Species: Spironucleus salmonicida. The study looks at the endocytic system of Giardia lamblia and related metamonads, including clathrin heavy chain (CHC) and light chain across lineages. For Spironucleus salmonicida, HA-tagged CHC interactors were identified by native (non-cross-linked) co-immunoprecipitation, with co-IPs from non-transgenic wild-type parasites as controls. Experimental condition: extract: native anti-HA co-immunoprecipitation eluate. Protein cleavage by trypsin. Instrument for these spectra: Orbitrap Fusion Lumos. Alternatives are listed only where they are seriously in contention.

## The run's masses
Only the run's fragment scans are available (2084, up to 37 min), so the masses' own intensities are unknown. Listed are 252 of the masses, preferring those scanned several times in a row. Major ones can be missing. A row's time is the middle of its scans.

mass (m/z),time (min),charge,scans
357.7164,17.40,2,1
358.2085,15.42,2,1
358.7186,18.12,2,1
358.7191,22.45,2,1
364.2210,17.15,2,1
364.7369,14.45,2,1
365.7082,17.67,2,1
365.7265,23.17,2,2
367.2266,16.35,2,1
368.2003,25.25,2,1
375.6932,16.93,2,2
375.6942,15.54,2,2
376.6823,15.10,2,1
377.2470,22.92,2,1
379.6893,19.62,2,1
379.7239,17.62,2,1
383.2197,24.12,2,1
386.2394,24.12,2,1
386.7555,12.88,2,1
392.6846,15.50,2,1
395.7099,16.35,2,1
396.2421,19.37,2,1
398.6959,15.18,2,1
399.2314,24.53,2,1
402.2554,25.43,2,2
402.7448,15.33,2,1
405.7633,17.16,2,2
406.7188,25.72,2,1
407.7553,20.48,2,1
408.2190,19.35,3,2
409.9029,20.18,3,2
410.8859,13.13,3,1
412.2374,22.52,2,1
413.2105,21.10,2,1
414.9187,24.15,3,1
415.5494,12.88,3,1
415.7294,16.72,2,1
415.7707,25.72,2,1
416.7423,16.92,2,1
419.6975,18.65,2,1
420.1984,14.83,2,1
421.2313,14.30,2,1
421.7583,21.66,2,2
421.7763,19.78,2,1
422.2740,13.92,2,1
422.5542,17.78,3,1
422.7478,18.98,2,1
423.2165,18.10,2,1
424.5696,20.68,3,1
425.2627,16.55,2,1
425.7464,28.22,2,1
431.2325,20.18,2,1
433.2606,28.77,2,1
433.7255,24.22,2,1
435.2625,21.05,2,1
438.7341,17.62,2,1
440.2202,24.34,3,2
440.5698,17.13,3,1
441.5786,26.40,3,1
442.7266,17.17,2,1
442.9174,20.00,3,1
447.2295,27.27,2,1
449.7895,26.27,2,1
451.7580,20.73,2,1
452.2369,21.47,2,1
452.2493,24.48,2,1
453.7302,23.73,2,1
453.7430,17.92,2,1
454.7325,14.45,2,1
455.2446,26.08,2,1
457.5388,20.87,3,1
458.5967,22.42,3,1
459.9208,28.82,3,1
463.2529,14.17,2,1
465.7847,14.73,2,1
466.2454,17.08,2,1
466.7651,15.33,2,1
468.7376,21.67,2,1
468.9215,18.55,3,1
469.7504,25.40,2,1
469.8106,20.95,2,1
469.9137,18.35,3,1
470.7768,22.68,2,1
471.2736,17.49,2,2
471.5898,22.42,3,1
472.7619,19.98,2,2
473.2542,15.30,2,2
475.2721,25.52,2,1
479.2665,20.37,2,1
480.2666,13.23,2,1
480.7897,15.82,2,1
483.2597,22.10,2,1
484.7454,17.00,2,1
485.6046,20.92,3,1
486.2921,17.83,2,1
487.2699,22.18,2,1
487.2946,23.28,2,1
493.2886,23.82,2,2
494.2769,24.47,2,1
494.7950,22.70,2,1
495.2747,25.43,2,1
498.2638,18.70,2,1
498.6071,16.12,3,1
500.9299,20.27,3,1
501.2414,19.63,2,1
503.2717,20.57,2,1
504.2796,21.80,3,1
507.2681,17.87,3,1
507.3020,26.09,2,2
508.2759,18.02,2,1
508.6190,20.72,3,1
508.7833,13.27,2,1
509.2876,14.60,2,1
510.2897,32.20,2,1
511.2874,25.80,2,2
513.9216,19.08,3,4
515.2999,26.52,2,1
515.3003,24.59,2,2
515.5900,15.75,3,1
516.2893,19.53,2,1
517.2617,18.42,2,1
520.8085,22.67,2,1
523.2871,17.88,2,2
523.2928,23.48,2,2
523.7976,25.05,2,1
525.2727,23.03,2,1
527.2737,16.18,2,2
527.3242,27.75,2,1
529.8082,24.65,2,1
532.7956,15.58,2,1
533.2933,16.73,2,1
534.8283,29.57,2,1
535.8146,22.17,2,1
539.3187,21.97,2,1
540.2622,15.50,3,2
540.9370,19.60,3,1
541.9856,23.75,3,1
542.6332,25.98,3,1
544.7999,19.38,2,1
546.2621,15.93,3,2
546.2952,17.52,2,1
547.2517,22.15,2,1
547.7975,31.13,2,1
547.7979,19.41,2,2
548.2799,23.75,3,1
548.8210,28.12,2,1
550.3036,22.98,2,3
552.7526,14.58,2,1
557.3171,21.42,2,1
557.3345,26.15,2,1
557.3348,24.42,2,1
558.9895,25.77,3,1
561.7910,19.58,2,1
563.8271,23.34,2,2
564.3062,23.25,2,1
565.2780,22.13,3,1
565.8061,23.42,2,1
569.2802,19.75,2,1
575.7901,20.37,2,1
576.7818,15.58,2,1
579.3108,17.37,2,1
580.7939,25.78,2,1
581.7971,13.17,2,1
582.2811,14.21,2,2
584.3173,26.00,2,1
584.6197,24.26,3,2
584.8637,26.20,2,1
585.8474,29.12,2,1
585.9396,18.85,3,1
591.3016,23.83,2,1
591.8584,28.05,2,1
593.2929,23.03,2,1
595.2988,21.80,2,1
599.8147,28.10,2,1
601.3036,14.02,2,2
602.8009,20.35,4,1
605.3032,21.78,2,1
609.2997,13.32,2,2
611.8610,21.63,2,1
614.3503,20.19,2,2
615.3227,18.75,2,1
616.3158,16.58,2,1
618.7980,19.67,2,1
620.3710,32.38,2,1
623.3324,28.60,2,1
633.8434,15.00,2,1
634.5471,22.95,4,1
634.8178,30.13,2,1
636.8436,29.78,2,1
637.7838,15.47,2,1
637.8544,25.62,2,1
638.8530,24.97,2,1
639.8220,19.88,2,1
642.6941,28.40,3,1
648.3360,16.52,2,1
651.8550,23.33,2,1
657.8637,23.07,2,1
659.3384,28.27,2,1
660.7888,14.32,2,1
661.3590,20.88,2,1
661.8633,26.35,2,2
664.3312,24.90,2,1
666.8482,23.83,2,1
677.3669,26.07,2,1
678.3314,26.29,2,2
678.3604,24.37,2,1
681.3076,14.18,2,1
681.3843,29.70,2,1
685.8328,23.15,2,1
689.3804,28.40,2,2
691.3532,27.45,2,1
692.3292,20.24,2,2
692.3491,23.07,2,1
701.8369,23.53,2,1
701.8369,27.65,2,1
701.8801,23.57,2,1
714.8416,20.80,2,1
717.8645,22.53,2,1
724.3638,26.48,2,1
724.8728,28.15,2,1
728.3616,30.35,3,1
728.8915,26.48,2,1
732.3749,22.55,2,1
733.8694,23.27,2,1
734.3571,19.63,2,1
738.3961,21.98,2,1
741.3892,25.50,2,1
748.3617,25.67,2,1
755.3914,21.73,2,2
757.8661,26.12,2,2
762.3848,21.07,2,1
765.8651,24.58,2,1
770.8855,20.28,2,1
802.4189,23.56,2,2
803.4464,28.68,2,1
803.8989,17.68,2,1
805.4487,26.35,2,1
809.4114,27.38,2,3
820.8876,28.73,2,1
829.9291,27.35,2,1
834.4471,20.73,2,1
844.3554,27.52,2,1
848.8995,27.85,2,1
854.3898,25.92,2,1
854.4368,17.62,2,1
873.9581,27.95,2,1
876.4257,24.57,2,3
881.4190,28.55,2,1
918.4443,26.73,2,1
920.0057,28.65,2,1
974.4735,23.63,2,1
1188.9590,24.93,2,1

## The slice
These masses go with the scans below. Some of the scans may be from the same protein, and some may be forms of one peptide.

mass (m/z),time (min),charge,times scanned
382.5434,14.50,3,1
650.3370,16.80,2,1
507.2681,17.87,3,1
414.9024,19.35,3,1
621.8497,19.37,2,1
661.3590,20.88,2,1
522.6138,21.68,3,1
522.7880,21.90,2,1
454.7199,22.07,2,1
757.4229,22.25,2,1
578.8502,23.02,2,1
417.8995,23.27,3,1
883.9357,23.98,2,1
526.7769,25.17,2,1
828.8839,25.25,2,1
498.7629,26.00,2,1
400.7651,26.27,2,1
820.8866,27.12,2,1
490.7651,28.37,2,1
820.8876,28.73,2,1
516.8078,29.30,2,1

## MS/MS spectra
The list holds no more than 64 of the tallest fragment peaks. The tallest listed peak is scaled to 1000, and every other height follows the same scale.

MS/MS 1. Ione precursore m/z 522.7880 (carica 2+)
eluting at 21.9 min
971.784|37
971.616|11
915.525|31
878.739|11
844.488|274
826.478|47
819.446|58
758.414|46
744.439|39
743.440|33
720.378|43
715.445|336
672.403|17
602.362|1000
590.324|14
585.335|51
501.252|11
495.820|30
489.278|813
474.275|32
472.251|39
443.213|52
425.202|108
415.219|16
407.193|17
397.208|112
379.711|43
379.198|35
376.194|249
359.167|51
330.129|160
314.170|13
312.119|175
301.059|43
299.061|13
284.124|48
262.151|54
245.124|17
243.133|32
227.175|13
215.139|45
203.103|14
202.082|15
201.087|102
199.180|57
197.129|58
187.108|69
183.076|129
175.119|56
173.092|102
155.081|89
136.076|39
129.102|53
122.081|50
Best match: EAEIILNSR
Certainty: 99%
From: 40S ribosomal protein S4 (SS50377_14455, V6LN06)
Assignments: 175.119 y1, 262.151 y2, 376.194 y3, 489.278 y4, 602.362 y5, 715.445 y6, 844.488 y7, 915.525 y8, 201.087 b2, 330.129 b3, 443.213 b4, 245.124 y2-NH3, 359.167 y3-NH3, 472.251 y4-NH3, 585.335 y5-NH3, 826.478 y7-H2O, 183.076 b2-H2O, 312.119 b3-H2O, 425.202 b4-H2O, 173.092 a2, 415.219 a4, 199.180 internal-II-CO, 202.082 internal-NS, 215.139 internal-EI-CO, 227.175 internal-II, 243.133 internal-EI, 314.170 internal-AEI

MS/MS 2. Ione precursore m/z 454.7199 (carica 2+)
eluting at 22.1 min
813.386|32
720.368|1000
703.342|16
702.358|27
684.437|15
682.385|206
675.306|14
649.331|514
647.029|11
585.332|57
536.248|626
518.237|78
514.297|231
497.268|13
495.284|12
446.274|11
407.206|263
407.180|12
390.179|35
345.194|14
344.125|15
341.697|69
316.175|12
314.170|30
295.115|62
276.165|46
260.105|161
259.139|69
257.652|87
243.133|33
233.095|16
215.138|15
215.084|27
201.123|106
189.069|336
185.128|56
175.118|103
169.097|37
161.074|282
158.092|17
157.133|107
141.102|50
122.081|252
Best match: GMALEMTR
Certainty: 99%
From: Uncharacterized protein (SS50377_10771, V6LZ36)
Assignments: 175.118 y1, 276.165 y2, 407.206 y3, 536.248 y4, 649.331 y5, 720.368 y6, 189.069 b2, 260.105 b3, 158.092 y1-NH3, 259.139 y2-NH3, 390.179 y3-NH3, 518.237 y4-H2O, 702.358 y6-H2O, 703.342 y6-NH3, 161.074 a2, 157.133 internal-AL-CO, 185.128 internal-AL, 215.084 internal-MT-H2O, 215.138 internal-LE-CO, 233.095 internal-MT, 243.133 internal-LE, 314.170 internal-ALE

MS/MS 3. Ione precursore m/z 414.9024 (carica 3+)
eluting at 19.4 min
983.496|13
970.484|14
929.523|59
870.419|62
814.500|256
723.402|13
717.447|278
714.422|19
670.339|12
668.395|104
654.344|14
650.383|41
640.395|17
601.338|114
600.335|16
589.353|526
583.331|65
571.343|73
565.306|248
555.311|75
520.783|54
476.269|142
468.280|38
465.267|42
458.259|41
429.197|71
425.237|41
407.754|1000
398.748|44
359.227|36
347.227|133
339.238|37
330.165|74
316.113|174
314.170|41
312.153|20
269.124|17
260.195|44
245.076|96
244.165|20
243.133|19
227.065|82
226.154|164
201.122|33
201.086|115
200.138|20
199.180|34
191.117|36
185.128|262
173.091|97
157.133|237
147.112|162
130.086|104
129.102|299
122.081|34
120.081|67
Best match: LAEDPKIESIK
Certainty: 99%
From: Uncharacterized protein (SS50377_10771, V6LZ36)
Assignments: 147.112 y1, 260.195 y2, 347.227 y3, 476.269 y4, 589.353 y5, 717.447 y6, 359.227 y6^2, 814.500 y7, 407.754 y7^2, 929.523 y8, 465.267 y8^2, 565.306 y10^2, 185.128 b2, 314.170 b3, 429.197 b4, 654.344 b6, 983.496 b9, 129.102 y1-H2O, 130.086 y1-NH3, 458.259 y4-H2O, 571.343 y5-H2O, 398.748 y7-H2O^2, 520.783 y9-H2O^2, 157.133 a2, 173.091 internal-AE-CO, 201.086 internal-AE, 201.122 internal-SI, 226.154 internal-PK, 227.065 internal-ED-H2O, 243.133 internal-IE, 245.076 internal-ED, 312.153 internal-IES-H2O, 316.113 internal-AED, 330.165 internal-IES, 339.238 internal-PKI, 468.280 internal-PKIE, 555.311 internal-PKIES, 668.395 internal-PKIESI

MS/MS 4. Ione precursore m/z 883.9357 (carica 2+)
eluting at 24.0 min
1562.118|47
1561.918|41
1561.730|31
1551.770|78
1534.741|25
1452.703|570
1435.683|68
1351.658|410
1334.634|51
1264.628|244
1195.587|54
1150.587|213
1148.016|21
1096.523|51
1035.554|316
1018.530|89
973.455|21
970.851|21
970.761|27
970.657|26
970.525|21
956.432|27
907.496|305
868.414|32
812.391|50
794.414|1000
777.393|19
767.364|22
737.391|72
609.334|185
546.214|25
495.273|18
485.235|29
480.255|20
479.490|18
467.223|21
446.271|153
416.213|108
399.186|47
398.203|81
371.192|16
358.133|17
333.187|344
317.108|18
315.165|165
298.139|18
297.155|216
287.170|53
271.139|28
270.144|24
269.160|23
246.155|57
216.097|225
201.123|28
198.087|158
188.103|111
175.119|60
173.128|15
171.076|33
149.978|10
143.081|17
Best match: NTVTSNDQIGQYISAR
Certainty: 99%
From: Uncharacterized protein (SS50377_10771, V6LZ36)
Assignments: 175.119 y1, 246.155 y2, 333.187 y3, 446.271 y4, 609.334 y5, 737.391 y6, 794.414 y7, 907.496 y8, 1035.554 y9, 1150.587 y10, 1264.628 y11, 1351.658 y12, 1452.703 y13, 1551.770 y14, 216.097 b2, 315.165 b3, 416.213 b4, 973.455 b9, 777.393 y7-NH3, 1018.530 y9-NH3, 1334.634 y12-NH3, 1435.683 y13-NH3, 1534.741 y14-NH3, 198.087 b2-H2O, 297.155 b3-H2O, 298.139 b3-NH3, 398.203 b4-H2O, 399.186 b4-NH3, 485.235 b5-H2O, 956.432 b9-NH3, 188.103 a2, 287.170 a3, 173.128 internal-TV-CO, 201.123 internal-TV, 317.108 internal-SND, 358.133 internal-NDQ

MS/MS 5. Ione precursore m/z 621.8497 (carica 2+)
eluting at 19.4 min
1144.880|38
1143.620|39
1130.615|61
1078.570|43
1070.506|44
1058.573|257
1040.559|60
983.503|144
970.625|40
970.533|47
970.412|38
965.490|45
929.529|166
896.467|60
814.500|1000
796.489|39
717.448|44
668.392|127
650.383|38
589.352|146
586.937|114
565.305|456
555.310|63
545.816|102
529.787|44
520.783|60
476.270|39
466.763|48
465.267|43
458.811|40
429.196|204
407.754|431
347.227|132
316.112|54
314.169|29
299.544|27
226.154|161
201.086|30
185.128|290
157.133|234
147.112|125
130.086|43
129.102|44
The same neutral mass as scan 3, at another charge and at about the same time. Recurring here: that scan's y4, y5, y6, y7, y7^2, y8, y8^2 and y10^2.
Best match: LAEDPKIESIK
Certainty: 99%
From: Uncharacterized protein (SS50377_10771, V6LZ36)
Assignments: 147.112 y1, 347.227 y3, 476.270 y4, 589.352 y5, 717.448 y6, 814.500 y7, 407.754 y7^2, 929.529 y8, 465.267 y8^2, 1058.573 y9, 529.787 y9^2, 565.305 y10^2, 185.128 b2, 314.169 b3, 429.196 b4, 896.467 b8, 983.503 b9, 129.102 y1-H2O, 130.086 y1-NH3, 796.489 y7-H2O, 1040.559 y9-H2O, 520.783 y9-H2O^2, 965.490 b9-H2O, 1078.570 b10-H2O, 157.133 a2, 201.086 internal-AE, 226.154 internal-PK, 316.112 internal-AED, 555.310 internal-PKIES, 668.392 internal-PKIESI

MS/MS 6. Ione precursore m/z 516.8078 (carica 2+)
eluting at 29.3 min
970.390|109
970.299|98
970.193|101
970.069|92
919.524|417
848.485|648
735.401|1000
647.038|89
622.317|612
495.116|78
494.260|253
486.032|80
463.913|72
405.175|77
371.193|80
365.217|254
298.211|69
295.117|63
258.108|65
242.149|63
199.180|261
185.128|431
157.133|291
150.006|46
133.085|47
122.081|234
Best match: LAIIQEFAK
Certainty: 99%
From: DNA polymerase delta small subunit (SS50377_14270, V6LY39)
Assignments: 365.217 y3, 494.260 y4, 622.317 y5, 735.401 y6, 848.485 y7, 919.524 y8, 185.128 b2, 298.211 b3, 157.133 a2, 242.149 internal-IQ, 258.108 internal-QE, 371.193 internal-IQE, 405.175 internal-QEF

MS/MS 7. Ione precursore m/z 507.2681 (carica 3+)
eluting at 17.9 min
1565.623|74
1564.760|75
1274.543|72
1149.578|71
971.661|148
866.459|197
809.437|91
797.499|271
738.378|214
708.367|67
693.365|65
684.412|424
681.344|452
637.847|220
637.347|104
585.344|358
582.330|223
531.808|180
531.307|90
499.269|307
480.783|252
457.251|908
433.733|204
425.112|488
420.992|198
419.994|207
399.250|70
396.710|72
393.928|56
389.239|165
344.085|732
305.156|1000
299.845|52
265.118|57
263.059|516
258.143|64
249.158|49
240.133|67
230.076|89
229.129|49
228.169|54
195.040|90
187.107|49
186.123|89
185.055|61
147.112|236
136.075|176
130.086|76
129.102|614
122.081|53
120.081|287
Best match: DNQTTYIVKPANR
Certainty: 99%
From: Tubulin--tyrosine ligase-like protein 9 (SS50377_15084, V6LW75)
Assignments: 457.251 y4, 229.129 y4^2, 585.344 y5, 684.412 y6, 797.499 y7, 399.250 y7^2, 480.783 y8^2, 531.307 y9^2, 230.076 b2, 637.347 y11-NH3^2, 136.075 immonium Y

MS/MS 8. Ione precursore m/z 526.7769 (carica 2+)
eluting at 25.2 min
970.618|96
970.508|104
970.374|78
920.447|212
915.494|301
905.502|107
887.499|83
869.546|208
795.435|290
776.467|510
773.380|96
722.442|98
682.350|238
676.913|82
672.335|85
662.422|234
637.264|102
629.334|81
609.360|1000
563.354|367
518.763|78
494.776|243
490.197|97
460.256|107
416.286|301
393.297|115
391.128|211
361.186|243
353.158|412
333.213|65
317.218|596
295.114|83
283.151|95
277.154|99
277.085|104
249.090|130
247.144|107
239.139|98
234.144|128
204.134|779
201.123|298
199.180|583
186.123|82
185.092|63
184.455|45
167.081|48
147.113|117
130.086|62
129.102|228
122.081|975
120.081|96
Best match: M[Oxidation]ENVFVIGK
Certainty: 99%
From: 40S ribosomal protein S4 (SS50377_14455, V6LN06)
Assignments: 147.113 y1, 204.134 y2, 317.218 y3, 416.286 y4, 563.354 y5, 662.422 y6, 776.467 y7, 905.502 y8, 277.085 b2, 391.128 b3, 490.197 b4, 637.264 b5, 129.102 y1-H2O, 130.086 y1-NH3, 186.123 y2-H2O, 887.499 y8-H2O, 672.335 b6-CH4SO, 249.090 a2, 494.776 precursor-CH4SO^2, 361.186 internal-NVF, 460.256 internal-NVFV, 120.081 immonium F

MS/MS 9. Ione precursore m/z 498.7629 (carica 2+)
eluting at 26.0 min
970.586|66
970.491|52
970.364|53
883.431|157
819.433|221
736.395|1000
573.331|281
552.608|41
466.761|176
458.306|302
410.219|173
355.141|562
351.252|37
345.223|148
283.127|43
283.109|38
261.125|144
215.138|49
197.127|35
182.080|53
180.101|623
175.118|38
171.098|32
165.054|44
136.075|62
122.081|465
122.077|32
Best match: IM[Oxidation]YDILGR
Certainty: 99%
From: 40S ribosomal protein S4 (SS50377_14455, V6LN06)
Assignments: 175.118 y1, 345.223 y3, 458.306 y4, 573.331 y5, 736.395 y6, 883.431 y7, 261.125 b2, 819.433 y7-CH4SO, 197.127 b2-CH4SO, 466.761 precursor-CH4SO^2, 136.075 immonium Y

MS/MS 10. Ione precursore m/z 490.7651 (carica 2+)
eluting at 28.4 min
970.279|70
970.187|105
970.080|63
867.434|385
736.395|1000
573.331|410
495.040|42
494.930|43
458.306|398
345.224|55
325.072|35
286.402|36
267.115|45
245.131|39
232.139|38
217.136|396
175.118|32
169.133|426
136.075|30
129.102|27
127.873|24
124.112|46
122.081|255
Compared with scan 9, this peptide measures about 16.00 Da lighter. The peaks in common include that scan's y1, y3, y4, y5 and y6. Shifted by that mass: scan 9's b2 to 245.131, y7 to 867.434.
Best match: IMYDILGR
Certainty: 99%
From: 40S ribosomal protein S4 (SS50377_14455, V6LN06)
Assignments: 175.118 y1, 232.139 y2, 345.224 y3, 458.306 y4, 573.331 y5, 736.395 y6, 867.434 y7, 245.131 b2, 217.136 a2, 136.075 immonium Y

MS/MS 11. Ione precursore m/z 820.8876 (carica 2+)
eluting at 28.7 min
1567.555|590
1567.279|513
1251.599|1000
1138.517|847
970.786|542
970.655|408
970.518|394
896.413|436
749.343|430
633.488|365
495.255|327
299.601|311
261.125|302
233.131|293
Best match: M[Oxidation]LEINQFAEGMDVK
Certainty: 90%
From: Uncharacterized protein (SS50377_10771, V6LZ36)
Assignments: 749.343 y7, 896.413 y8, 1138.517 y10, 1251.599 y11, 261.125 b2, 233.131 a2

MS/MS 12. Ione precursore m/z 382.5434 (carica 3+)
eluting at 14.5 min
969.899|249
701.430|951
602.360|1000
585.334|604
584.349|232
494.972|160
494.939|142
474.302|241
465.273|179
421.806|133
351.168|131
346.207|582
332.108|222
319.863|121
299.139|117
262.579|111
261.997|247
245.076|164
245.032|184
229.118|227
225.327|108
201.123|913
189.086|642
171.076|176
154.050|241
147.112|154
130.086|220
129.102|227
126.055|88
Best match: SEDLVQKAQK
Certainty: 99%
From: Uncharacterized protein (SS50377_10771, V6LZ36)
Assignments: 147.112 y1, 346.207 y3, 474.302 y4, 602.360 y5, 701.430 y6, 465.273 y8^2, 332.108 b3, 129.102 y1-H2O, 130.086 y1-NH3, 585.334 y5-NH3, 189.086 a2, 201.123 internal-DL-CO, 229.118 internal-DL, 245.076 internal-ED

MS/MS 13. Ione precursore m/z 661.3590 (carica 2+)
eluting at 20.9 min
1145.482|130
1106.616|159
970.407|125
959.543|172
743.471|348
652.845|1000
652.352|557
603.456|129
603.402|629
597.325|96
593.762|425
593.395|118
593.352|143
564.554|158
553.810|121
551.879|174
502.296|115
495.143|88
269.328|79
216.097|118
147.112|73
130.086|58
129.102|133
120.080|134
Best match: QSFSELKNLQK
Certainty: 99%
From: Uncharacterized protein (SS50377_10771, V6LZ36)
Assignments: 147.112 y1, 502.296 y4, 743.471 y6, 959.543 y8, 1106.616 y9, 553.810 y9^2, 597.325 y10^2, 216.097 b2, 129.102 y1-H2O, 130.086 y1-NH3, 652.352 precursor-H2O^2, 652.845 precursor-NH3^2, 120.080 immonium F

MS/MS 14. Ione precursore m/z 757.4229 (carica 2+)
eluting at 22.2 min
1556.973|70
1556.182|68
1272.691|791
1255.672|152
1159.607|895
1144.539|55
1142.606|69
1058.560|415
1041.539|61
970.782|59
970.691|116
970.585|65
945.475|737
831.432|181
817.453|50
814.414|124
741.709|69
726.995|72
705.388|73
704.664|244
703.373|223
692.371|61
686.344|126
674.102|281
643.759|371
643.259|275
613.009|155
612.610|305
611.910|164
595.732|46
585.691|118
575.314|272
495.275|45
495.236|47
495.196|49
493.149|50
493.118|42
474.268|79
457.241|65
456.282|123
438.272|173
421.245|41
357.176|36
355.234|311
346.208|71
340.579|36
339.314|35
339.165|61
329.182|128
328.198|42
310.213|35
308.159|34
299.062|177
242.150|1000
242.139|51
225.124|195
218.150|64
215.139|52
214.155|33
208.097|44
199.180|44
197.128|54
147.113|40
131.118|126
Best match: IQLTLNQQTQQAK
Certainty: 99%
From: Uncharacterized protein (SS50377_10771, V6LZ36)
Assignments: 147.113 y1, 218.150 y2, 346.208 y3, 474.268 y4, 575.314 y5, 703.373 y6, 831.432 y7, 945.475 y8, 1058.560 y9, 1159.607 y10, 1272.691 y11, 242.150 b2, 355.234 b3, 456.282 b4, 328.198 y3-H2O, 329.182 y3-NH3, 457.241 y4-NH3, 686.344 y6-NH3, 1041.539 y9-NH3, 1255.672 y11-NH3, 692.371 y12-NH3^2, 225.124 b2-NH3, 438.272 b4-H2O, 214.155 a2, 197.128 internal-LT-H2O, 215.139 internal-LT

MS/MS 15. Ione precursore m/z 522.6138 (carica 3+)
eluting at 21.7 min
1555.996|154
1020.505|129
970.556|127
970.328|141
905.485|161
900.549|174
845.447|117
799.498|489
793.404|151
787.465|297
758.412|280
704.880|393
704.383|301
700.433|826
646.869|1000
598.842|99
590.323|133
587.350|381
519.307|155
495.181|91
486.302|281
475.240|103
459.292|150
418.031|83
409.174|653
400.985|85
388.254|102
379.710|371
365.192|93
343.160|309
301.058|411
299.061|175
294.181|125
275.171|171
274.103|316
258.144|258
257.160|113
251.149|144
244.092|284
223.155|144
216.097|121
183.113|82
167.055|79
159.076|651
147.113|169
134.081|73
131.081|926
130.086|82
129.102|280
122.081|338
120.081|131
Best match: SADPSAHLTNIAIQK
Certainty: 99%
From: Tubulin--tyrosine ligase-like protein 9 (SS50377_15084, V6LW75)
Assignments: 147.113 y1, 275.171 y2, 388.254 y3, 459.292 y4, 787.465 y7, 900.549 y8, 519.307 y9^2, 646.869 y12^2, 704.383 y13^2, 159.076 b2, 274.103 b3, 129.102 y1-H2O, 130.086 y1-NH3, 257.160 y2-H2O, 258.144 y2-NH3, 131.081 a2, 704.880 y13^2 isotope

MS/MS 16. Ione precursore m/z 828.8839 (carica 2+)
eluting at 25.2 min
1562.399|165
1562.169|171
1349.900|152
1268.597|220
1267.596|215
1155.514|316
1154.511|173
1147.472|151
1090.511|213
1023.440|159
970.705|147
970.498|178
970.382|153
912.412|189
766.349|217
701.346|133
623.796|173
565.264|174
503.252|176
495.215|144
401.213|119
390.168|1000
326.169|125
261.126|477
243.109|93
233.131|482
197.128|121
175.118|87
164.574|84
Relative to scan 11, this peptide measures about 15.99 Da heavier. Shared peaks include that scan's b2. Shifted by that mass: scan 11's y8 to 912.412, y10 to 1154.511, y11 to 1267.596.
Best match: M[Oxidation]LEINQFAEGM[Oxidation]DVK
Certainty: 90%
From: Uncharacterized protein (SS50377_10771, V6LZ36)
Assignments: 565.264 y5, 912.412 y8, 1154.511 y10, 1267.596 y11, 261.126 b2, 390.168 b3, 503.252 b4, 701.346 y7-CH4SO, 1023.440 y9-NH3, 1090.511 y10-CH4SO, 197.128 b2-CH4SO, 326.169 b3-CH4SO, 233.131 a2, 243.109 internal-NQ, 1268.597 y11 isotope

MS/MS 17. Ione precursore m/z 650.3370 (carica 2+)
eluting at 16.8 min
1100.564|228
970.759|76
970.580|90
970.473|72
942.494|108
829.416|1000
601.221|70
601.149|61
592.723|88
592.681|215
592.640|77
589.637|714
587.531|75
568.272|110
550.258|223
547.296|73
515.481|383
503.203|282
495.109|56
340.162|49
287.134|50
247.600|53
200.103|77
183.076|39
Best match: AQSALPEATQQR
Certainty: 90%
From: Radial-spoke protein (SS50377_15690, V6LIL6)
Assignments: 829.416 y7, 942.494 y8, 1100.564 y10, 200.103 b2, 287.134 b3, 183.076 b2-NH3, 340.162 b4-H2O

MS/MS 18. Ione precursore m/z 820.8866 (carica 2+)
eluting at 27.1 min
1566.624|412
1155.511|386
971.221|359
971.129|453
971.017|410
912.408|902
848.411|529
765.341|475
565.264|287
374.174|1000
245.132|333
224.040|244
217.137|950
Compared with scan 16, this peptide measures about 15.99 Da lighter. Shared peaks include that scan's y5 and y8. Moved by the same mass: that scan's b2 to 245.132, b3 to 374.174.
Best match: MLEINQFAEGM[Oxidation]DVK
Certainty: 90%
From: Uncharacterized protein (SS50377_10771, V6LZ36)
Assignments: 565.264 y5, 765.341 y7, 912.408 y8, 245.132 b2, 374.174 b3, 848.411 y8-CH4SO, 217.137 a2

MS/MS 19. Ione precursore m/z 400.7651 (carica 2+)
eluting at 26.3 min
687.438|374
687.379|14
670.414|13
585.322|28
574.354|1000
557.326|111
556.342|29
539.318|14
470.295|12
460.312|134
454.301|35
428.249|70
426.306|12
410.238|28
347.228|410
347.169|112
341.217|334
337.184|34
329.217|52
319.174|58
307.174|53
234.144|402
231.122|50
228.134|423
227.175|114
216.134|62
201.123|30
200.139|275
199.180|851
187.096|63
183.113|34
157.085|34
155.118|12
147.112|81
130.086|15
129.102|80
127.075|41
Best match: LINILSK
Certainty: 70%
Competing matches: LINIISK, probability 25%
Mass alone cannot separate the I and L versions.
From: Uncharacterized protein (SS50377_10771, V6LZ36)
Assignments (best match): 147.112 y1, 234.144 y2, 347.228 y3, 460.312 y4, 574.354 y5, 687.438 y6, 227.175 b2, 341.217 b3, 454.301 b4, 129.102 y1-H2O, 130.086 y1-NH3, 216.134 y2-H2O, 329.217 y3-H2O, 556.342 y5-H2O, 557.326 y5-NH3, 670.414 y6-NH3, 199.180 a2, 426.306 a4, 183.113 internal-LS-H2O, 200.139 internal-IN-CO, 201.123 internal-LS, 228.134 internal-IN, 428.249 internal-NILS

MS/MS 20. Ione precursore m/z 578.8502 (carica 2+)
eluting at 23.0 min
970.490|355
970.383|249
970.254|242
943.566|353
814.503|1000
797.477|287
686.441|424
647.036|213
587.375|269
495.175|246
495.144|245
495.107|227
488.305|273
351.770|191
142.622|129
Best match: LTQQVVVLEK
Certainty: 90%
From: Uncharacterized protein (SS50377_10771, V6LZ36)
Assignments: 488.305 y4, 587.375 y5, 686.441 y6, 814.503 y7, 797.477 y7-NH3

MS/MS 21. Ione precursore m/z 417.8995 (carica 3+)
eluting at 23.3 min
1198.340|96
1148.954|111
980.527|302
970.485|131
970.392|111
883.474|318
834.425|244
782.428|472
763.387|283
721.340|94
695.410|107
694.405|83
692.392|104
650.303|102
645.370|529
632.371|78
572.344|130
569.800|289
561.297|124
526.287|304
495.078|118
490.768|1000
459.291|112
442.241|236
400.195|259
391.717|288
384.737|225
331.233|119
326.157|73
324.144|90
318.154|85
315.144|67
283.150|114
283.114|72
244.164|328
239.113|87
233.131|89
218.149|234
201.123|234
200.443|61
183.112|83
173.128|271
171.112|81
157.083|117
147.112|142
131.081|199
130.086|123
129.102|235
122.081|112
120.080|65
Best match: LSAPTHWQLAK
Certainty: 99%
From: 40S ribosomal protein S4 (SS50377_14455, V6LN06)
Assignments: 147.112 y1, 218.149 y2, 331.233 y3, 459.291 y4, 645.370 y5, 782.428 y6, 391.717 y6^2, 883.474 y7, 442.241 y7^2, 980.527 y8, 490.768 y8^2, 526.287 y9^2, 569.800 y10^2, 201.123 b2, 129.102 y1-H2O, 130.086 y1-NH3, 183.112 b2-H2O, 173.128 a2, 244.164 a3, 239.113 internal-TH, 315.144 internal-WQ, 324.144 internal-HW, 650.303 internal-PTHWQ, 763.387 internal-PTHWQL

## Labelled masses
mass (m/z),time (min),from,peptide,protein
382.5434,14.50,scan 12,SEDLVQKAQK,Uncharacterized protein (V6LZ36)
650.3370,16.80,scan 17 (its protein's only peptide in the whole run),AQSALPEATQQR,Radial-spoke protein (V6LIL6) (rests on one peptide)
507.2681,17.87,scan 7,DNQTTYIVKPANR,Tubulin--tyrosine ligase-like protein 9 (V6LW75)
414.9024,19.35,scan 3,LAEDPKIESIK,Uncharacterized protein (V6LZ36)
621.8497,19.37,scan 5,LAEDPKIESIK,Uncharacterized protein (V6LZ36)
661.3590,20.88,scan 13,QSFSELKNLQK,Uncharacterized protein (V6LZ36)
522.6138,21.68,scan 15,SADPSAHLTNIAIQK,Tubulin--tyrosine ligase-like protein 9 (V6LW75)
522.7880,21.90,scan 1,EAEIILNSR,40S ribosomal protein S4 (V6LN06)
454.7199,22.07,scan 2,GMALEMTR,Uncharacterized protein (V6LZ36)
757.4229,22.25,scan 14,IQLTLNQQTQQAK,Uncharacterized protein (V6LZ36)
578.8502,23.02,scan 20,LTQQVVVLEK,Uncharacterized protein (V6LZ36)
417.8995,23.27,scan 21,LSAPTHWQLAK,40S ribosomal protein S4 (V6LN06)
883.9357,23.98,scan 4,NTVTSNDQIGQYISAR,Uncharacterized protein (V6LZ36)
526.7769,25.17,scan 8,M[Oxidation]ENVFVIGK,40S ribosomal protein S4 (V6LN06)
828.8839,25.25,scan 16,M[Oxidation]LEINQFAEGM[Oxidation]DVK,Uncharacterized protein (V6LZ36)
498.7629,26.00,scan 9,IM[Oxidation]YDILGR,40S ribosomal protein S4 (V6LN06)
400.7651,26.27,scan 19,LINILSK (I or L uncertain),Uncharacterized protein (V6LZ36)
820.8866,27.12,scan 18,MLEINQFAEGM[Oxidation]DVK,Uncharacterized protein (V6LZ36)
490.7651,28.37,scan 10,IMYDILGR,40S ribosomal protein S4 (V6LN06)
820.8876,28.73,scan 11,M[Oxidation]LEINQFAEGMDVK,Uncharacterized protein (V6LZ36)
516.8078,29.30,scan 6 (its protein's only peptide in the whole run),LAIIQEFAK,DNA polymerase delta small subunit (V6LY39) (rests on one peptide)

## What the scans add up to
- Scans 1, 8, 9, 10 and 21: 4 peptides of 40S ribosomal protein S4 (SS50377_14455, V6LN06). These scans cover residues 12-22, 60-68, 101-108 and 222-230 of its 263 residues.
- Scans 2, 3, 4, 5, 11, 12, 13, 14, 16, 18, 19 and 20: 9 peptides of Uncharacterized protein (SS50377_10771, V6LZ36). These scans cover residues 15-34, 48-63, 87-97, 102-111, 113-122, 130-140 and 206-227 of its 321 residues.
- Scans 7 and 15: 2 peptides of Tubulin--tyrosine ligase-like protein 9 (SS50377_15084, V6LW75). These scans cover residues 110-122 and 225-239 of its 412 residues.